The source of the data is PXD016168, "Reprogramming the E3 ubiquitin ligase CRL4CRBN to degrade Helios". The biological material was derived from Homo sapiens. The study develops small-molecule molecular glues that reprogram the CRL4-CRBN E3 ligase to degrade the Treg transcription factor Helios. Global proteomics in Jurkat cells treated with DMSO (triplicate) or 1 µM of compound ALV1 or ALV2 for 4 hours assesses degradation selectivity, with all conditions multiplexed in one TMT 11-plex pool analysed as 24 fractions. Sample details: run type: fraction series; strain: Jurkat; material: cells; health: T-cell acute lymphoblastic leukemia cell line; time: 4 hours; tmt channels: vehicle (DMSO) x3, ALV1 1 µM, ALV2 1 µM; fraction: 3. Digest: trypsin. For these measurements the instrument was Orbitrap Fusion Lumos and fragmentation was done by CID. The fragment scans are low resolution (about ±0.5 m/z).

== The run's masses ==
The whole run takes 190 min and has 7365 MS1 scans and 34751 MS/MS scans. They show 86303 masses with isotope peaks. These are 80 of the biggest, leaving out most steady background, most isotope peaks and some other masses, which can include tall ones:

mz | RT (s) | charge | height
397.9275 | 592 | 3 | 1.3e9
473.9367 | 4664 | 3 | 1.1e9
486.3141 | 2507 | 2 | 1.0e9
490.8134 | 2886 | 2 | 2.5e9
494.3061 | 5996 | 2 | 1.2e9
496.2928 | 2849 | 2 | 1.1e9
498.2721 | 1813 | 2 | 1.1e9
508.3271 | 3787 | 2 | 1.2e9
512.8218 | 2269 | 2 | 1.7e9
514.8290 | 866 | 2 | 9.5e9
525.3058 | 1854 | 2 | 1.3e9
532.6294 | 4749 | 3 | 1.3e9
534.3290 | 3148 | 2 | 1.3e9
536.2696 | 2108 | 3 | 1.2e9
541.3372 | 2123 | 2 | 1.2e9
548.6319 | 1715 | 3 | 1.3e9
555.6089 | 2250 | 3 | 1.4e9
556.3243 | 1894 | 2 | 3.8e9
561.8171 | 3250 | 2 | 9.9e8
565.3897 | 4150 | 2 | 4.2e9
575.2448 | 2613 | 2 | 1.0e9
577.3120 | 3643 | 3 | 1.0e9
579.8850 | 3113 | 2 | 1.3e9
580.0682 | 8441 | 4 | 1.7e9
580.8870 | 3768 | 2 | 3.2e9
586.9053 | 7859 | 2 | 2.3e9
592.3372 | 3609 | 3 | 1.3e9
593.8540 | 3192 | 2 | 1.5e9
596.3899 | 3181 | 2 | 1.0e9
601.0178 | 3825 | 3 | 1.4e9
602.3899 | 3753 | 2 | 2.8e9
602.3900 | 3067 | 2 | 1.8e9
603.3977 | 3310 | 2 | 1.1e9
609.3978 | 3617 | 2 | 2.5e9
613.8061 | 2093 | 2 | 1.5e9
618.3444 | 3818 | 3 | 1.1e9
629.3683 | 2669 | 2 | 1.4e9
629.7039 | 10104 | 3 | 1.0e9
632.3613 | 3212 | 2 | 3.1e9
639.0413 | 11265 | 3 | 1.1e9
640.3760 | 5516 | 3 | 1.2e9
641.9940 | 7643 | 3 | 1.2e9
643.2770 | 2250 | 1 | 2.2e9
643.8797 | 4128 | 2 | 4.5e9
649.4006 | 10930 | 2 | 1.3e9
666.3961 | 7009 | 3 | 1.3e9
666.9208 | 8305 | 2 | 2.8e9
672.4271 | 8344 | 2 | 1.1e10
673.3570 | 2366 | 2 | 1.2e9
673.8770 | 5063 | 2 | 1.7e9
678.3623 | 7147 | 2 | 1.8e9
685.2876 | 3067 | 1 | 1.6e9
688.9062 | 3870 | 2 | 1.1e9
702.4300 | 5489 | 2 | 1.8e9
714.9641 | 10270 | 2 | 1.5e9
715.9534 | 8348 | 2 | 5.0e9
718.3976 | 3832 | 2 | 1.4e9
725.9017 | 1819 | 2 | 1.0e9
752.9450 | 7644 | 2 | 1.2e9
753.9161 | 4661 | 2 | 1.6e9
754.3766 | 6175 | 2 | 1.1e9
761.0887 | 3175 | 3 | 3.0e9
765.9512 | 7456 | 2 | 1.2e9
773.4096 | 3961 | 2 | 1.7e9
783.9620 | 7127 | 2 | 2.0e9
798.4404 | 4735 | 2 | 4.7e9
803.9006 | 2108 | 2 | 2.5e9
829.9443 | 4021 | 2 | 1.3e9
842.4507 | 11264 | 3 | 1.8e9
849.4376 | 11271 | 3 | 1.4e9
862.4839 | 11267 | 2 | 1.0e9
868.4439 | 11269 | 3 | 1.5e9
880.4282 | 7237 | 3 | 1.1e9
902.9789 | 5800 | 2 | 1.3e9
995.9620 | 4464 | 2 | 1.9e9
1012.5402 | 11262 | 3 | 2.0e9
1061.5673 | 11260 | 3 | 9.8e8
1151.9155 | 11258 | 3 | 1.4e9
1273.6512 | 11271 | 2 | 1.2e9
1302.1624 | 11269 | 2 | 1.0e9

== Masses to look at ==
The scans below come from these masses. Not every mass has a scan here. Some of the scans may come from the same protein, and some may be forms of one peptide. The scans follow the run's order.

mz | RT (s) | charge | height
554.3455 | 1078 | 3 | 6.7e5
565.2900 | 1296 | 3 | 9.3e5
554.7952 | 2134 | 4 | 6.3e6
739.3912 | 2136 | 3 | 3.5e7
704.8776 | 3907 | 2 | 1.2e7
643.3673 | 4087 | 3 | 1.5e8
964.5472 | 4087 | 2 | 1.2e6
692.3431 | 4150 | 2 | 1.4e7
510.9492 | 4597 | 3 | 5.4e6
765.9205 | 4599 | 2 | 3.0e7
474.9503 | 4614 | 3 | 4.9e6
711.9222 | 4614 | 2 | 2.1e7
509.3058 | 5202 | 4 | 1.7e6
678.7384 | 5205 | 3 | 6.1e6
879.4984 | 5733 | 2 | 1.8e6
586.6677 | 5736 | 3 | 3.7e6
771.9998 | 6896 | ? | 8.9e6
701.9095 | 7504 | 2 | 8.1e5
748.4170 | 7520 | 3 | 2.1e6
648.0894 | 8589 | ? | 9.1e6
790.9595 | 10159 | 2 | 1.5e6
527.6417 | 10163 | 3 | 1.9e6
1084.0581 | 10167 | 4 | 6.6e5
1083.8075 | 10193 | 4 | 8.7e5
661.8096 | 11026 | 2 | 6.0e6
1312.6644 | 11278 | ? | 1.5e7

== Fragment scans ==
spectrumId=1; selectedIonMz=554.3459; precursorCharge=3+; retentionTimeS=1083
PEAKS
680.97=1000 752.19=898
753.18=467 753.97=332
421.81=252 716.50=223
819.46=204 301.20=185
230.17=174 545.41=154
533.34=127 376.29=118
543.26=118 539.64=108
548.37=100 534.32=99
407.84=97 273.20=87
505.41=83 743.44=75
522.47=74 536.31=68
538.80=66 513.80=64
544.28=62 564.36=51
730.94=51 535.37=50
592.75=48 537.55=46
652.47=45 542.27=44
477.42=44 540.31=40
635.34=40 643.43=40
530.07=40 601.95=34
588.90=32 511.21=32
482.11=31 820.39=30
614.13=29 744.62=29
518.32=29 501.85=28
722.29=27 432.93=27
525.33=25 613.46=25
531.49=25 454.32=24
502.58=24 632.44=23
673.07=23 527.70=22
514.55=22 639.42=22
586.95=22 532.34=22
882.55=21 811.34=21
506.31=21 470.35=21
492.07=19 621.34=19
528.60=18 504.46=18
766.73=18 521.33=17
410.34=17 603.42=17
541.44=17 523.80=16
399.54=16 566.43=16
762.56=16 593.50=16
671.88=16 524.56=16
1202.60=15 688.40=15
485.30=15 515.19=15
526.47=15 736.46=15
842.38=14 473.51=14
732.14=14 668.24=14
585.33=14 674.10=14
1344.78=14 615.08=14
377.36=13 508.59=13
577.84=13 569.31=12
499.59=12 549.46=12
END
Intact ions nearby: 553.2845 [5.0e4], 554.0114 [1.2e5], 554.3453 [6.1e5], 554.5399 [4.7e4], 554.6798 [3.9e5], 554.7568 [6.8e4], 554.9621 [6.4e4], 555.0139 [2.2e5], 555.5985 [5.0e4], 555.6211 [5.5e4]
Possible identities:
#1 [TMT6plex]-APSK[TMT6plex]PSASTK[TMT6plex] (0.99)
Ions assigned: y9++ (680.97), b4++ (421.81), y6 (819.46), b1 (301.20), y1 (376.29), precursor-H2O+++ (548.37), a1 (273.20), b6++ (513.80), y3 (564.36), y2 (477.42), y4 (635.34), b9++ (643.43), y7++ (588.90), y6 iso1 (820.39), y5 (722.29), y8++ (632.44), b5++ (470.35), y1 iso1 (377.36)

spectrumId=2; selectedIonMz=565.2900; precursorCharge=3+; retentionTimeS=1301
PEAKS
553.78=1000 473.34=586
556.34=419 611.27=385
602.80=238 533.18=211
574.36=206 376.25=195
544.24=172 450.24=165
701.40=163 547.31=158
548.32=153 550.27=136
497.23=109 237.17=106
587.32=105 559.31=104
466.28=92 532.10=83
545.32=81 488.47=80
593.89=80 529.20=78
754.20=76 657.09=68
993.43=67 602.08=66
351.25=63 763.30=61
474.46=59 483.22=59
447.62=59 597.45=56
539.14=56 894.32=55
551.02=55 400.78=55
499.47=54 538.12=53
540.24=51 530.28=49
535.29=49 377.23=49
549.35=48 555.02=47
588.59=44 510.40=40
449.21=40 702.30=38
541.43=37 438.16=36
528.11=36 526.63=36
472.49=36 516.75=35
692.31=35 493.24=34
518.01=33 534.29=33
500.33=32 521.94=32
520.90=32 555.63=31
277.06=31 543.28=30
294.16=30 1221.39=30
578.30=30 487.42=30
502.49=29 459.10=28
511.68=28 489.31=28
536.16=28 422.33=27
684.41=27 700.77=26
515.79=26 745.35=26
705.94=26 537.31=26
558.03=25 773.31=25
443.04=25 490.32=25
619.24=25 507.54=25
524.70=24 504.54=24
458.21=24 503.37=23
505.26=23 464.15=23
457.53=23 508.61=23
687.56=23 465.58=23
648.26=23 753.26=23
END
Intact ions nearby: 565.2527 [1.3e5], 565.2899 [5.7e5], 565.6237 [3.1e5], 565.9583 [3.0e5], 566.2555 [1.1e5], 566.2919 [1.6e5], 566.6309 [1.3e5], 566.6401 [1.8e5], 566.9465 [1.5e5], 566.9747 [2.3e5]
Possible identities:
#1 EHDPVGQMVNNPK[TMT6plex] (0.99)
Ions assigned: b10++ (553.78), y2 (473.34), b11++ (611.27), y1 (376.25), y4 (701.40), a5 or y8-NH3++ (550.27), b9++ (497.23), y2++ (237.17), y3 (587.32), y6++ (466.28), b9-H2O++ (488.47), b9 (993.43), b7 (763.30), y2 iso1 (474.46), b8 (894.32), y1 iso1 (377.23), y4 iso1 (702.30), b11 (1221.39), b5 (578.30)

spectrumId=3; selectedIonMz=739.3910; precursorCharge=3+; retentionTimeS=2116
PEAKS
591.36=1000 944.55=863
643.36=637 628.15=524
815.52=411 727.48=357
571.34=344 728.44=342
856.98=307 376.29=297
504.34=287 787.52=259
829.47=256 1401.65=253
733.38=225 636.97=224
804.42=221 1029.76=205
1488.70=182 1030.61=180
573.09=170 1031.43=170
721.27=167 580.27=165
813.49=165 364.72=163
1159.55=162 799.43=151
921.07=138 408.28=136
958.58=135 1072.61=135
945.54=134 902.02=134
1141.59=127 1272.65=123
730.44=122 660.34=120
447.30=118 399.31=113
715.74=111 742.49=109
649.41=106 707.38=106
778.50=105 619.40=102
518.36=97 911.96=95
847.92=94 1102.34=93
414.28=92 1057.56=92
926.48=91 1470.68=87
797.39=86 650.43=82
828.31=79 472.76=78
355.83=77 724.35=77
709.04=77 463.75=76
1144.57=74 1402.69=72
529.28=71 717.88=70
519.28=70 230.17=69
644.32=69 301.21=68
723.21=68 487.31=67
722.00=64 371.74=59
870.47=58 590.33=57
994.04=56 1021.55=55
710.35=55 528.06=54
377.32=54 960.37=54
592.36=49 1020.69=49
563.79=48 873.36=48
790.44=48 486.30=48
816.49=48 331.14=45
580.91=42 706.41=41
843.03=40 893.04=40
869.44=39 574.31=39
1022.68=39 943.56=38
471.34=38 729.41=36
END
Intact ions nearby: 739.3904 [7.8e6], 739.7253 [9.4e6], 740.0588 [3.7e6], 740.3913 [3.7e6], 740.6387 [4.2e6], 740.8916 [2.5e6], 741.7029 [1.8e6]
Possible identities:
#1 [TMT6plex]-ALGGDVSDQSLESHSQK[TMT6plex] (0.99)
Ions assigned: y3 (591.36), y6 (944.55), b5 (643.36), b11-H2O++ or y9-H2O++ (628.15), y5 (815.52), b10-H2O++ (571.34), y4 (728.44), b15++ (856.98), y1 (376.29), y2 (504.34), y12++ (787.52), b7 (829.47), b12 (1401.65), precursor-H2O+++ (733.38), y9++ or b11++ (636.97), b14-H2O++ (804.42), b13 (1488.70), y8++ (573.09), b10++ (580.27), b14++ (813.49), y4++ (364.72), b10 (1159.55), b16++ (921.07), y5++ (408.28), y16++ (958.58), b9 (1072.61), y6 iso1 (945.54), y15++ (902.02), b10-H2O (1141.59), y9 or b11 (1272.65), b6 (742.49), y12-H2O++ (778.50), b16-H2O++ (911.96), b15-H2O++ (847.92), b2 (414.28), y7 (1057.56), y6-H2O or b8-H2O (926.48), y5-H2O (797.39), b6-H2O (724.35), y8 (1144.57), b12 iso1 (1402.69), y7++ (529.28), b5 iso1 (644.32), b1 (301.21), y2-NH3 (487.31), y4-H2O (710.35), y1 iso1 (377.32), y3 iso1 (592.36), y14++ (873.36), y5 iso1 (816.49), y15-H2O++ (893.04), b3 (471.34), y4 iso1 (729.41)

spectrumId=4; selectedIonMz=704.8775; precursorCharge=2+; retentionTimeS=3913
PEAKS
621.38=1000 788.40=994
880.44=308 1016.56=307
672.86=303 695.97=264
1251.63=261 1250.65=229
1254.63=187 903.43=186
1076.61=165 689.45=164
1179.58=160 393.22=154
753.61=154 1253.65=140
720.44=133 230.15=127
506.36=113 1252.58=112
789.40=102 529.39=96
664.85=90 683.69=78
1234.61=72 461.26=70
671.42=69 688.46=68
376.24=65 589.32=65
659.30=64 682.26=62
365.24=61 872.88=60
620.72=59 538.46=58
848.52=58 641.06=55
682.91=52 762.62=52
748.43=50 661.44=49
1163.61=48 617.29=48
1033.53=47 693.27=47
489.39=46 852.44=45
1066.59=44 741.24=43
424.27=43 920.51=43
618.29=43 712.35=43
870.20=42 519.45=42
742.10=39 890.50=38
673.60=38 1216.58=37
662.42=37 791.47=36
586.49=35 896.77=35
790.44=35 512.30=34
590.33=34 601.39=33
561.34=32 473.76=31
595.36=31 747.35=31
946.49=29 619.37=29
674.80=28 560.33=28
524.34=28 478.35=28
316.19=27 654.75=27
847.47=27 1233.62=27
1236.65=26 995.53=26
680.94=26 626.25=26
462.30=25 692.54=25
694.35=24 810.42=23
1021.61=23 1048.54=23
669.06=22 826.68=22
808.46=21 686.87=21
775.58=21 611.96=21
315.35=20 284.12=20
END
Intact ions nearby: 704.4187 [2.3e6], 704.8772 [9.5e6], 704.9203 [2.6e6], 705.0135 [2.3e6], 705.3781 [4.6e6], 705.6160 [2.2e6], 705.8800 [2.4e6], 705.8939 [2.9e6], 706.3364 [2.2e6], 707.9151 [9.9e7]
Possible identities:
#1 [TMT6plex]-YLDVC[Carbamidomethyl]PVSAR (0.99)
Ions assigned: b3 (621.38), y7 (788.40), b5 (880.44), y9 (1016.56), precursor-H2O++ (695.97), y8 (903.43), b7 (1076.61), y6 (689.45), b1 (393.22), b4 (720.44), b2 (506.36), y7 iso1 (789.40), y5 (529.39), b9 (1234.61), y6-H2O (671.42), a1 (365.24), b8 (1163.61), b9-H2O (1216.58), y5-NH3 (512.30), a2 (478.35), y3-NH3 (316.19), a4 (692.54)

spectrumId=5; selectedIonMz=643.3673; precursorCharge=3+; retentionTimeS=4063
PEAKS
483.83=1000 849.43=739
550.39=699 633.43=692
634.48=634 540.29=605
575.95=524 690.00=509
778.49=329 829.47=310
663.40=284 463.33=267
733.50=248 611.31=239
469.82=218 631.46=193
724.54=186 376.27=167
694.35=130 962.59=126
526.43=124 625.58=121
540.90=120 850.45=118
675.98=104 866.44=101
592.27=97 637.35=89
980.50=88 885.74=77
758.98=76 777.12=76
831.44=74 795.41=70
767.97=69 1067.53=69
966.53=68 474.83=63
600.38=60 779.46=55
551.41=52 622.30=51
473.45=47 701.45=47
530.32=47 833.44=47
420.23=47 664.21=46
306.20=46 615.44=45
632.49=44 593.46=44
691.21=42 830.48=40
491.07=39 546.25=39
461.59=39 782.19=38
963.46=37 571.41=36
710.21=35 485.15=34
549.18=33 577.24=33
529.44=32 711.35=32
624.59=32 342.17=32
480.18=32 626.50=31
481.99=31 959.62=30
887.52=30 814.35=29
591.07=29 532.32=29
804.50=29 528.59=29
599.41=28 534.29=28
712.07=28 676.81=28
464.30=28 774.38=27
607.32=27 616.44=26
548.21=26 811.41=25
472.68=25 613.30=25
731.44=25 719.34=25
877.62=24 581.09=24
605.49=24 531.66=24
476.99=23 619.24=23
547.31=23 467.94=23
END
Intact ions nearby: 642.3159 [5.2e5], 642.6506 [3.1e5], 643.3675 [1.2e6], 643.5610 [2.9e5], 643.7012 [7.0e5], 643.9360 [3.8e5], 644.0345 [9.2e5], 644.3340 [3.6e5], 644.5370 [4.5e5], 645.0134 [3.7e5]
Possible identities:
#1 [TMT6plex]-EQITQHIADLSSK[TMT6plex] (0.99)
Ions assigned: b6++ (483.83), y6 (849.43), y3 (550.39), b9++ (633.43), b7++ (540.29), b8++ (575.95), b10++ (690.00), y5 (778.49), b5 (829.47), y4 (663.40), y2 (463.33), b11++ (733.50), b11-H2O++ (724.54), y1 (376.27), y7 (962.59), y6 iso1 (850.45), precursor-H2O+++ (637.35), b6 (966.53), b3 (600.38), y5 iso1 (779.46), y3 iso1 (551.41), b4 (701.45), y4 iso1 (664.21), b5 iso1 (830.48), y7 iso1 (963.46), y2 iso1 (464.30)

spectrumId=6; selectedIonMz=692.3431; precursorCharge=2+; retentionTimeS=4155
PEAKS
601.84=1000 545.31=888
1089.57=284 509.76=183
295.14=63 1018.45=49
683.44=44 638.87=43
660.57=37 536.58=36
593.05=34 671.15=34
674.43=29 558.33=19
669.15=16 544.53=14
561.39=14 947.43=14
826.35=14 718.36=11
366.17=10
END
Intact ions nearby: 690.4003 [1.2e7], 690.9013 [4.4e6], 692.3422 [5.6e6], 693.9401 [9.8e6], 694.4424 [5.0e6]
Possible identities:
#1 [TMT6plex]-SQIC[Carbamidomethyl]DNAALY (0.90)
Ions assigned: b8 (1089.57), b7++ (509.76), y2 (295.14), b7 (1018.45), precursor-H2O++ (683.44), b3 (558.33), b6 (947.43), y7 (826.35), b4 (718.36), y3 (366.17)

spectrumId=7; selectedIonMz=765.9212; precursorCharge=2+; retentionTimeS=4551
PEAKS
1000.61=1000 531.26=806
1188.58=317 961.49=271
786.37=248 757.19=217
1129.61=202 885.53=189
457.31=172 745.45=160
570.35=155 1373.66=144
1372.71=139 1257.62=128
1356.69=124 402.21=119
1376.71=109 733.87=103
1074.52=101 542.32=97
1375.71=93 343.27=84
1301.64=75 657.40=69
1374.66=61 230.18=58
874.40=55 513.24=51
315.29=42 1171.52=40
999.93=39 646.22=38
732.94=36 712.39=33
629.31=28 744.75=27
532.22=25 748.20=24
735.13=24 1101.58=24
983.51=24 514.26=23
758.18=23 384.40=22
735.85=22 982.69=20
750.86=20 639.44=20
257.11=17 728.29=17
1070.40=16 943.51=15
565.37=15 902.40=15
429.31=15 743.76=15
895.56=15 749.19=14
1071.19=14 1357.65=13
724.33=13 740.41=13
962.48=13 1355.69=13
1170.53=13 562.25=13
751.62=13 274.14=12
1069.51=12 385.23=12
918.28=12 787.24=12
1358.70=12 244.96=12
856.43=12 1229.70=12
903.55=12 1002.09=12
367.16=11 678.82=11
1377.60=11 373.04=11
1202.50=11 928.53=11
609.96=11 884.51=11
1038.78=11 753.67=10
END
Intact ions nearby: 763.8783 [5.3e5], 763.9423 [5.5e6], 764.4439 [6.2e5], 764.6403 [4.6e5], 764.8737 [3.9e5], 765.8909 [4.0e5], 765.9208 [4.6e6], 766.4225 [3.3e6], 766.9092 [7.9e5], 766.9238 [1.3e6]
Possible identities:
#1 [TMT6plex]-LNISEVDEQVR (0.99)
Ions assigned: b7 (1000.61), y4 (531.26), y10 (1188.58), y8 (961.49), b5 (786.37), precursor-H2O++ (757.19), b8 (1129.61), b6 (885.53), b2 (457.31), y6 (745.45), b3 (570.35), b9 (1257.62), b10 (1356.69), y3 (402.21), y9 (1074.52), a3 (542.32), b1 (343.27), b4 (657.40), y7 (874.40), y4-H2O (513.24), a1 (315.29), y10-NH3 (1171.52), y5 (646.22), y4 iso1 (532.22), a8 (1101.58), b7-NH3 (983.51), b10 iso1 (1357.65), y8 iso1 (962.48), b5 iso1 (787.24)

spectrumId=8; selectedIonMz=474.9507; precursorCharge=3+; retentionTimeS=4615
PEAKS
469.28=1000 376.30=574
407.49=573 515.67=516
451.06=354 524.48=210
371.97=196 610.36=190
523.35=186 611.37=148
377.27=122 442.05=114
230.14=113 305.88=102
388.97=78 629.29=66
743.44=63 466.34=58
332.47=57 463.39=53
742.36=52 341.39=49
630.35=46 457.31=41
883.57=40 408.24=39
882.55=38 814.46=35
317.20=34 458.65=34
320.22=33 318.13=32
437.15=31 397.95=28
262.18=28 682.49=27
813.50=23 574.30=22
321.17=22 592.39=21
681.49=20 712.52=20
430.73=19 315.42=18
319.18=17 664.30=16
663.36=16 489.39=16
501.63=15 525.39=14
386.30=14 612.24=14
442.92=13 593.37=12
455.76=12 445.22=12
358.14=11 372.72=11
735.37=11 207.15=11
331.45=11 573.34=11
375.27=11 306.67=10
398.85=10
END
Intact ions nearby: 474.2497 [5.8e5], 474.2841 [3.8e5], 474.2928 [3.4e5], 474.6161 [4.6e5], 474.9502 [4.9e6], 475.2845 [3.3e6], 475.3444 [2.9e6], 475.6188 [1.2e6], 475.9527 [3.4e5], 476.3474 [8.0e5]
Possible identities:
#1 [TMT6plex]-AQAELASFK[TMT6plex] (0.99)
Ions assigned: precursor-H2O+++ (469.28), y1 (376.30), b6++ (407.49), b7++ (451.06), b8++ (524.48), b5++ (371.97), y3 (610.36), y2 (523.35), y1 iso1 (377.27), y3++ (305.88), b4 (629.29), b5 (742.36), y4++ (341.39), b7-H2O (882.55), y5++ (397.95), y2++ (262.18), b6 (813.50), y3-H2O (592.39)

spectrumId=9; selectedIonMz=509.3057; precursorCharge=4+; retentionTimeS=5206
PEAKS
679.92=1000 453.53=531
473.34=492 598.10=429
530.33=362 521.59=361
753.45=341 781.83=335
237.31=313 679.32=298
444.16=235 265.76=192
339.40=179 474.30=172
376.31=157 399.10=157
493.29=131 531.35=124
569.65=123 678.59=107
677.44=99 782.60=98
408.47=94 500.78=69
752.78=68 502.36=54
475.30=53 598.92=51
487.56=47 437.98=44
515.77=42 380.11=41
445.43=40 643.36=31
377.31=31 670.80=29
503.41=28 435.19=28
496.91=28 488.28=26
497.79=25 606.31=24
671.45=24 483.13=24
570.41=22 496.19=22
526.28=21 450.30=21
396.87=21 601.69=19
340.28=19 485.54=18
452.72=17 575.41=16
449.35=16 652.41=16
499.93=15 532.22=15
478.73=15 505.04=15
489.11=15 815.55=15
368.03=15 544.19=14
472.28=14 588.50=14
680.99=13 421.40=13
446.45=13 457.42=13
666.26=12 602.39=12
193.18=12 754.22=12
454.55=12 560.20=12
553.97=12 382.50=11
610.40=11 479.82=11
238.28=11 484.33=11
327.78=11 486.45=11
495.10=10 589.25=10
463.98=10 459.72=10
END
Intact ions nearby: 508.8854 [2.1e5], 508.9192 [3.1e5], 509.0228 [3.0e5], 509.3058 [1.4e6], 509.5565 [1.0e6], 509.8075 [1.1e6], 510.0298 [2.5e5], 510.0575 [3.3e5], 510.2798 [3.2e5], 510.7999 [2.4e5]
Possible identities:
#1 [TMT6plex]-LK[TMT6plex]DPPQGYFGPK[TMT6plex] (0.99)
Ions assigned: y2 (473.34), b7++ (598.10), y3 (530.33), b10++ (781.83), y2++ (237.31), b8++ (679.32), y3++ (265.76), y4++ (339.40), y2 iso1 (474.30), y1 (376.31), y3 iso1 (531.35), b6++ (569.65), y4 (677.44), b3++ (408.47), y1 iso1 (377.31)

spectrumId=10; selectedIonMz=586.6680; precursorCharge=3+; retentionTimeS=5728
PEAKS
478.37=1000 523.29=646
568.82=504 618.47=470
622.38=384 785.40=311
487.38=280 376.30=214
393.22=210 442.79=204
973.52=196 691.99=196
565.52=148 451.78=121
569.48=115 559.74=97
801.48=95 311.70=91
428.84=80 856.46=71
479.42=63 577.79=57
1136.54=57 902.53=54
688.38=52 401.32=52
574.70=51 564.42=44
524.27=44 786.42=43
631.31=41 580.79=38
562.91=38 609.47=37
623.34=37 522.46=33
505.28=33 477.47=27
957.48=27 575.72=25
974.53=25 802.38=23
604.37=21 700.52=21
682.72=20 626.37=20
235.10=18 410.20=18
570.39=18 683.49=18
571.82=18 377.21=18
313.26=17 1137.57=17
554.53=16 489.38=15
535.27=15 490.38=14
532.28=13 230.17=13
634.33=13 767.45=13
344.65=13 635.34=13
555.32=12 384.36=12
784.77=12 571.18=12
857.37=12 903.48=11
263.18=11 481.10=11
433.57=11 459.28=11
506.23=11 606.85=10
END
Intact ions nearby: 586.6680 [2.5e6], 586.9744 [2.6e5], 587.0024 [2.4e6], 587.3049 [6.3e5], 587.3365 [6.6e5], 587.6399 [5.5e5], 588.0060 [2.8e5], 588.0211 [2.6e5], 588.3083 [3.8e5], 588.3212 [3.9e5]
Possible identities:
#1 [TMT6plex]-GSSAVGLTAYVM[Oxidation]K[TMT6plex] (0.99)
Ions assigned: b9-H2O++ (478.37), y2 (523.29), b10++ (568.82), b11++ (618.47), y3 (622.38), y4 (785.40), b9++ (487.38), y1 (376.30), y4++ (393.22), b8-H2O++ (442.79), b9 (973.52), b12++ (691.99), b8++ (451.78), b10-H2O++ (559.74), b7 (801.48), y3++ (311.70), y5++ (428.84), y5 (856.46), b10 (1136.54), b8 (902.53), b6 (688.38), b7++ (401.32), y8++ (564.42), y2 iso1 (524.27), y4 iso1 (786.42), b5 (631.31), b11-H2O++ (609.47), y3 iso1 (623.34), y2-H2O (505.28), y6 (957.48), b9 iso1 (974.53), b7 iso1 (802.38), y3-H2O (604.37), y1 iso1 (377.21), b10 iso1 (1137.57), y5 iso1 (857.37), b8 iso1 (903.48), y2-H2O iso1 (506.23)

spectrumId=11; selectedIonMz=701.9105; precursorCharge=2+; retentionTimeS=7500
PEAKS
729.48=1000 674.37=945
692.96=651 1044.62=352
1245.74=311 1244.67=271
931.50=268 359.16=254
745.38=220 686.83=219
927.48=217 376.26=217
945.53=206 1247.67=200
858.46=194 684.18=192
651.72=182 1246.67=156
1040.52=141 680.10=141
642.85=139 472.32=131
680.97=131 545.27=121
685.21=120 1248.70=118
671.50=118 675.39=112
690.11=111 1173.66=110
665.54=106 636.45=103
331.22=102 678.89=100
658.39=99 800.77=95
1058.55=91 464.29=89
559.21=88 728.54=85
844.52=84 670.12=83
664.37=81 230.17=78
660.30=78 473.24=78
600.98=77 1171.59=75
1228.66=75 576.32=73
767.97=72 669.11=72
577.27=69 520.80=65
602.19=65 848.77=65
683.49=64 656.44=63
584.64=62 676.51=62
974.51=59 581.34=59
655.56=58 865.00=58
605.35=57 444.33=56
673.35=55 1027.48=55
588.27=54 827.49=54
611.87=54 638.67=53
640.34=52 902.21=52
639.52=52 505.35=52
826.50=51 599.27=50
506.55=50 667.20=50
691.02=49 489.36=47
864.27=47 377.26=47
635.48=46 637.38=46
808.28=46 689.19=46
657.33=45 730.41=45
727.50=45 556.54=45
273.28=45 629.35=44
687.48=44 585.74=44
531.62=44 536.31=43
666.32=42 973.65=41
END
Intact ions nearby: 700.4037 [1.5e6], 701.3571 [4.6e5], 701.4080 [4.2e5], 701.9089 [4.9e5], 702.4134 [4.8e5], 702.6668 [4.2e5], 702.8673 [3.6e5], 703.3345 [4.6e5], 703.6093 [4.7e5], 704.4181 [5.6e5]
Possible identities:
#1 [TMT6plex]-Q[Deamidated]LSDAISIIGR (0.99)
Ions assigned: y7 (729.48), b4 (674.37), precursor-H2O++ (692.96), y10 (1044.62), y9 (931.50), b1 (359.16), b5 (745.38), b7-H2O (927.48), b7 (945.53), b6 (858.46), b8-H2O (1040.52), b2 (472.32), y5 (545.27), b4 iso1 (675.39), a1 (331.22), y6 (658.39), b8 (1058.55), b3 (559.21), y8 (844.52), b9 (1171.59), b10 (1228.66), b4-H2O (656.44), a2 (444.33), y8-NH3 (827.49), y6-H2O (640.34), y8-H2O (826.50), y7 iso1 (730.41)

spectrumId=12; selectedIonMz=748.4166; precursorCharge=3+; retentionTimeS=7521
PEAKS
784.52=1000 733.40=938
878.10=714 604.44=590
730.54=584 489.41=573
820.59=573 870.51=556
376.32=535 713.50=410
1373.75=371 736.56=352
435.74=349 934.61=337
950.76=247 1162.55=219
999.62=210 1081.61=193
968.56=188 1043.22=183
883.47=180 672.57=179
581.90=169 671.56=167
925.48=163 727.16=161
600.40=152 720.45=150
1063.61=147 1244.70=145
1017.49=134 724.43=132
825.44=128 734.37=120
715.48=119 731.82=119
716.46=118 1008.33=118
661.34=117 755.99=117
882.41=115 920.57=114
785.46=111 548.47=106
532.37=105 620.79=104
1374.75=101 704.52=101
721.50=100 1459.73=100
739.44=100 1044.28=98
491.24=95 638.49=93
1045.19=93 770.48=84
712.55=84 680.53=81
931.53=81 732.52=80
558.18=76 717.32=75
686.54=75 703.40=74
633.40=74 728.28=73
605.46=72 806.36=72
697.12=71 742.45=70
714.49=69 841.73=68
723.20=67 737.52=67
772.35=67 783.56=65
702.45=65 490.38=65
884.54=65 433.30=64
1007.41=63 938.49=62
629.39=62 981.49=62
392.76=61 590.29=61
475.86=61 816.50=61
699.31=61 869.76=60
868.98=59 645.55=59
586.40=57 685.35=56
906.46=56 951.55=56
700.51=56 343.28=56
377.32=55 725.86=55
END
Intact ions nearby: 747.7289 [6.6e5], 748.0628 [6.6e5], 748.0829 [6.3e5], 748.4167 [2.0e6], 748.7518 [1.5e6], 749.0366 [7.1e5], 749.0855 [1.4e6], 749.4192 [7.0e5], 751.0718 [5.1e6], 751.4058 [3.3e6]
Possible identities:
#1 [TMT6plex]-LAS[Formyl]ALAPSIYEHEDIK[TMT6plex] (0.85)
Ions assigned: b6 (784.52), y4 (733.40), b14++ (878.10), y3 (604.44), y10++ (730.54), y2 (489.41), b13++ (820.59), y5 (870.51), y1 (376.32), b5 (713.50), b11 (1373.75), y5++ (435.74), b15++ (934.61), y7 (1162.55), y6 (999.62), b9 (1081.61), b8 (968.56), y7++ (581.90), b15-H2O++ (925.48), b4 (600.40), b10 (1244.70), y4 iso1 (734.37), y4-H2O (715.48), b12++ (755.99), b6 iso1 (785.46), b9-H2O++ (532.37), b11 iso1 (1374.75), y10 (1459.73), y8++ (638.49), y3 iso1 (605.46), b5 iso1 (714.49), y2 iso1 (490.38), y8-H2O++ (629.39), y6-H2O (981.49), b8-H2O++ (475.86), b14-H2O++ (868.98), y3-H2O (586.40), y14-H2O++ (906.46), b1 (343.28), y1 iso1 (377.32)

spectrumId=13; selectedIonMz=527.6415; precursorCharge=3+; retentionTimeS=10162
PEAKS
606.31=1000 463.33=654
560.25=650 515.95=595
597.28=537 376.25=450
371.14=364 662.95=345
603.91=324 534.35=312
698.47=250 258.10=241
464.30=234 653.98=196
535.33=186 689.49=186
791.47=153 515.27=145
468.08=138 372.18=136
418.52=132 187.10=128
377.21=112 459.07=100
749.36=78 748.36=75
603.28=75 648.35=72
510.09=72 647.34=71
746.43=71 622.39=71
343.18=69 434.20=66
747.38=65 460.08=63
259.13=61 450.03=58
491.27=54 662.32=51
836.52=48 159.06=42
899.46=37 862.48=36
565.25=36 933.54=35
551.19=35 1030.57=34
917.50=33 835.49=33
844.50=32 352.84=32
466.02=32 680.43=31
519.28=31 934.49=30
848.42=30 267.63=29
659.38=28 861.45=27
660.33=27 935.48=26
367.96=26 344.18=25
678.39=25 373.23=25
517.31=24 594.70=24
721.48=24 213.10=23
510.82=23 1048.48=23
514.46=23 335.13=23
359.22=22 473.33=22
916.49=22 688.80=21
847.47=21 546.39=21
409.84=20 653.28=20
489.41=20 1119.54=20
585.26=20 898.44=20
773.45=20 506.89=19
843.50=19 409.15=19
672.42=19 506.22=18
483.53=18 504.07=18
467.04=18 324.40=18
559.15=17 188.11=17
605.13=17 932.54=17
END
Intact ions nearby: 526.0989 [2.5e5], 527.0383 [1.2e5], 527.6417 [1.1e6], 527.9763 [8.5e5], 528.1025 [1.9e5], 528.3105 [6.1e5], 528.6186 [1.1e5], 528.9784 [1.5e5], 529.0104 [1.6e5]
Possible identities:
#1 DAAIYLVTSLASK[TMT6plex] (0.99)
Ions assigned: y9++ (606.31), y2 (463.33), b11++ (560.25), y1 (376.25), b4 (371.14), y3 (534.35), b3 (258.10), y2 iso1 (464.30), b10-H2O++ or y8-H2O++ (515.27), y7++ or b9++ (468.08), y6++ (418.52), b2 (187.10), y1 iso1 (377.21), b7 (746.43), a2 (159.06), y6 (835.49), b8 (847.47)

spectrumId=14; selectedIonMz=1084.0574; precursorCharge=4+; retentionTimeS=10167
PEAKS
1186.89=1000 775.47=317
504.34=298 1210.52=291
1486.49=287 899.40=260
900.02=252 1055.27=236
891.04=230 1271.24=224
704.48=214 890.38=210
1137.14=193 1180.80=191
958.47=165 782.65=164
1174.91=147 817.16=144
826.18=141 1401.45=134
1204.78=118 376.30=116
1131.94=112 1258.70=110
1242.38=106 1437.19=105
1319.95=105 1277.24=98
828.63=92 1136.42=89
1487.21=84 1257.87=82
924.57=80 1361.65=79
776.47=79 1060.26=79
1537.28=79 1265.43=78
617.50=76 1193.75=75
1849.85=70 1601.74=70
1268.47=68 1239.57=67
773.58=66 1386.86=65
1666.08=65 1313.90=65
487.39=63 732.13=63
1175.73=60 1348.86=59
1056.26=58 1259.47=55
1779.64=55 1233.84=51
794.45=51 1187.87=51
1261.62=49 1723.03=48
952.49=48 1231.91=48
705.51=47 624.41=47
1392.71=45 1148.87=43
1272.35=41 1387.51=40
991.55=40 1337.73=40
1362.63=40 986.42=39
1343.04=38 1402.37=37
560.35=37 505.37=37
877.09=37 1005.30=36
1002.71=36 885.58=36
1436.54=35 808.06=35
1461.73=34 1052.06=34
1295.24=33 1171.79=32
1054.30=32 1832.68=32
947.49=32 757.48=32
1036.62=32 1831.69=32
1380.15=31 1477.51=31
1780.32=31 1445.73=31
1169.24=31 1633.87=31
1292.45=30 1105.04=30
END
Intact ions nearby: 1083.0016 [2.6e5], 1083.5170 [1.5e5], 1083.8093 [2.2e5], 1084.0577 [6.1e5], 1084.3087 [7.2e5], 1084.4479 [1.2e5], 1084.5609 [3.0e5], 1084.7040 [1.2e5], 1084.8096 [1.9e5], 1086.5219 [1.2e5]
Possible identities:
#1 [TMT6plex]-LPLQQHETASQTSFPDVYN[Deamidated]EGTQAVTEENIASLQK[TMT6plex] (0.40)
#2 [TMT6plex]-LPLQQHETASQTSFPDVYNEGTQAVTEENIASLQK[TMT6plex] isolated at M+1 (0.15)
#3 [TMT6plex]-LPLQQ[Deamidated]HETASQTSFPDVYNEGTQAVTEENIASLQK[TMT6plex] (0.10)
#4 [TMT6plex]-LPLQQHETASQ[Deamidated]TSFPDVYNEGTQAVTEENIASLQK[TMT6plex] (0.10)
Ions assigned (best match): y5 (775.47), y2 (504.34), b14++ (899.40), b17++ (1055.27), y4 (704.48), b12++ (782.65), b13++ (826.18), b23++ (1401.45), y1 (376.30), b20++ (1258.70), b24++ (1437.19), b18++ (1136.42), b25++ (1487.21), y5 iso1 (776.47), b26++ (1537.28), y3 (617.50), b27++ (1601.74), y4 iso1 (705.51), b9++ (624.41), b22++ (1337.73), y2 iso1 (505.37), y7 (1002.71), y5-H2O (757.48), b11-NH3 (1445.73), b13-NH3 (1633.87)

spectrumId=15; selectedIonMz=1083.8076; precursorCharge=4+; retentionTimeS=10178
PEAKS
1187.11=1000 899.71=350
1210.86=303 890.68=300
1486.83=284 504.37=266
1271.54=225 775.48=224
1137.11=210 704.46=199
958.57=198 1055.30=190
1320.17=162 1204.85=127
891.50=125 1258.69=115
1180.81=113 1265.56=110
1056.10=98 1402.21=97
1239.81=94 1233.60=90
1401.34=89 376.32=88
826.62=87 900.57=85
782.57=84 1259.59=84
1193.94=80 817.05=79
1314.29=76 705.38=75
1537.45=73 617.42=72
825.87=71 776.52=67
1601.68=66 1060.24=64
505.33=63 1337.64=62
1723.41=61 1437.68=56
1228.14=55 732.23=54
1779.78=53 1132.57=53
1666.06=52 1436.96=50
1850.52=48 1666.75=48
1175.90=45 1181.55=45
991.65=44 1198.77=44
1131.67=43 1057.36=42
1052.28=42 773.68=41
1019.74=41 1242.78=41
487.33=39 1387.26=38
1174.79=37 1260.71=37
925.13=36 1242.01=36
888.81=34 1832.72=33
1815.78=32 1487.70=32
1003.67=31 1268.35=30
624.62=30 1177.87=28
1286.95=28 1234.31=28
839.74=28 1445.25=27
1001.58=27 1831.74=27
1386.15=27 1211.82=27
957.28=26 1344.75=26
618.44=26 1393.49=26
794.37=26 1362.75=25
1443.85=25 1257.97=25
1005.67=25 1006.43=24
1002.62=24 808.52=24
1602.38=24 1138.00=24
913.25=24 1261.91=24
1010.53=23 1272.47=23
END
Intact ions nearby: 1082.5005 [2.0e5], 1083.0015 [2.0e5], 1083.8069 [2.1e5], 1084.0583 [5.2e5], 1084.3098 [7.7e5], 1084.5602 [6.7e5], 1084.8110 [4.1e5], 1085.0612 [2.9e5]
Possible identities:
#1 [TMT6plex]-LPLQQHETASQTSFPDVYNEGTQAVTEENIASLQK[TMT6plex] (0.99)
Ions assigned: b14++ (899.71), y20-H2O++ (1210.86), b14-H2O++ (890.68), y2 (504.37), y5 (775.48), y4 (704.46), b17++ (1055.30), b23++ (1401.34), y1 (376.32), b12++ (782.57), b19++ (1193.94), y4 iso1 (705.38), y3 (617.42), y5 iso1 (776.52), y2 iso1 (505.33), b28++ (1666.06), b24++ (1436.96), y8 (1131.67), y9-H2O (1242.78), y2-NH3 (487.33), y21++ (1268.35), y10-NH3 (1344.75), y3 iso1 (618.44), y11-NH3 (1443.85)

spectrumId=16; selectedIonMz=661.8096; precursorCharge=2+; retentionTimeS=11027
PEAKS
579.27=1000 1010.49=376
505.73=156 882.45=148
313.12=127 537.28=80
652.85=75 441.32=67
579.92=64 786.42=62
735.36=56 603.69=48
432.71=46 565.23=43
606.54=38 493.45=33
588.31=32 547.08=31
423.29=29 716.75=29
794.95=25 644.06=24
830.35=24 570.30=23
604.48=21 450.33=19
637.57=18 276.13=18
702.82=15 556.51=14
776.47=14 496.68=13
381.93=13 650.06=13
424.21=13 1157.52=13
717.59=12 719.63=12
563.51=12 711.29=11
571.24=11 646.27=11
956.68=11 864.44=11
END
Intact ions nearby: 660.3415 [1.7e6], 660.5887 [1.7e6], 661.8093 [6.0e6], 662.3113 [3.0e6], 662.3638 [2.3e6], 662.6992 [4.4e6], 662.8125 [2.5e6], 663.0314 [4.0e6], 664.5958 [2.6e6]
Possible identities:
#1 [TMT6plex]-C[Carbamidomethyl]M[Oxidation]PTFQFF (0.99)
Ions assigned: b6 (1010.49), b5 (882.45), y2 (313.12), b2 (537.28), precursor-H2O++ (652.85), y3 (441.32), y6 (786.42), b4 (735.36), y4 (588.31), y3-H2O (423.29), y4-H2O (570.30), b7 (1157.52), b5-H2O (864.44)

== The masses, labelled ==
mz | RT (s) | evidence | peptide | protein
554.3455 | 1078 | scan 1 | [TMT6plex]-APSK[TMT6plex]PSASTK[TMT6plex] | LIG3
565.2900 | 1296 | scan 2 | EHDPVGQMVNNPK[TMT6plex] | CSE1L
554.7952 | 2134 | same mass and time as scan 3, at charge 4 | [TMT6plex]-ALGGDVSDQSLESHSQK[TMT6plex] | GPATCH8
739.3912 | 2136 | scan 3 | [TMT6plex]-ALGGDVSDQSLESHSQK[TMT6plex] | GPATCH8
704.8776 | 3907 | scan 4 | [TMT6plex]-YLDVC[Carbamidomethyl]PVSAR | SETD1A
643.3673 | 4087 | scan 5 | [TMT6plex]-EQITQHIADLSSK[TMT6plex] | LIG3
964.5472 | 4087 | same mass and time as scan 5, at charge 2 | [TMT6plex]-EQITQHIADLSSK[TMT6plex] | LIG3
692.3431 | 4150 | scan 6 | [TMT6plex]-SQIC[Carbamidomethyl]DNAALY | CSE1L
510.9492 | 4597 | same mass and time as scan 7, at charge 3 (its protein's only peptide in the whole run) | [TMT6plex]-LNISEVDEQVR | AMPD3 (rests on one peptide)
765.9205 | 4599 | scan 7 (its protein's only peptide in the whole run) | [TMT6plex]-LNISEVDEQVR | AMPD3 (rests on one peptide)
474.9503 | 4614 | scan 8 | [TMT6plex]-AQAELASFK[TMT6plex] | GOLGB1
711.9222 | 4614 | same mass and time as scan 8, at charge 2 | [TMT6plex]-AQAELASFK[TMT6plex] | GOLGB1
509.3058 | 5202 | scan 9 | [TMT6plex]-LK[TMT6plex]DPPQGYFGPK[TMT6plex] | GPATCH8
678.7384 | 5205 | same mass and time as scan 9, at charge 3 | [TMT6plex]-LK[TMT6plex]DPPQGYFGPK[TMT6plex] | GPATCH8
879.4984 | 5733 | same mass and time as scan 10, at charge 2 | [TMT6plex]-GSSAVGLTAYVM[Oxidation]K[TMT6plex] | MCM4
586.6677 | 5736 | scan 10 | [TMT6plex]-GSSAVGLTAYVM[Oxidation]K[TMT6plex] | MCM4
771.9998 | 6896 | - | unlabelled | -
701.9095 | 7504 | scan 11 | [TMT6plex]-Q[Deamidated]LSDAISIIGR | CSE1L
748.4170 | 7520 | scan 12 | [TMT6plex]-LAS[Formyl]ALAPSIYEHEDIK[TMT6plex] | MCM4
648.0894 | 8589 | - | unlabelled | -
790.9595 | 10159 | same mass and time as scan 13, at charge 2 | DAAIYLVTSLASK[TMT6plex] | CSE1L
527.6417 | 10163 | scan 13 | DAAIYLVTSLASK[TMT6plex] | CSE1L
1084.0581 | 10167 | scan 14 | [TMT6plex]-LPLQQHETASQTSFPDVYN[Deamidated]EGTQAVTEENIASLQK[TMT6plex] (only a guess) | GOLGB1, if the peptide is right
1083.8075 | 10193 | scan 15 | [TMT6plex]-LPLQQHETASQTSFPDVYNEGTQAVTEENIASLQK[TMT6plex] | GOLGB1
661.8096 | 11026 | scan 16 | [TMT6plex]-C[Carbamidomethyl]M[Oxidation]PTFQFF | TXN
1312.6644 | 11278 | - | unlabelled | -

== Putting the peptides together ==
- Scans 1 and 5: 2 peptides of DNA ligase 3 (LIG3, P49916). These scans cover residues 175-187 and 869-878 of its 1009 residues.
- Scans 2, 6, 11 and 13: 4 peptides of Exportin-2 (CSE1L, P55060). These scans cover residues 110-120, 269-278, 428-440 and 913-925 of its 971 residues.
- Scans 3 and 9: 2 peptides of G patch domain-containing protein 8 (GPATCH8, Q9UKJ3). These scans cover residues 485-501 and 1123-1134 of its 1502 residues.
- Scans 8 and 15: 2 peptides of Golgin subfamily B member 1 (GOLGB1, Q14789). These scans cover residues 441-475 and 2073-2081 of its 3259 residues. Scan 14 may belong here too.
- Scans 10 and 12: 2 peptides of DNA replication licensing factor MCM4 (MCM4, P33991). These scans cover residues 462-477 and 537-549 of its 863 residues.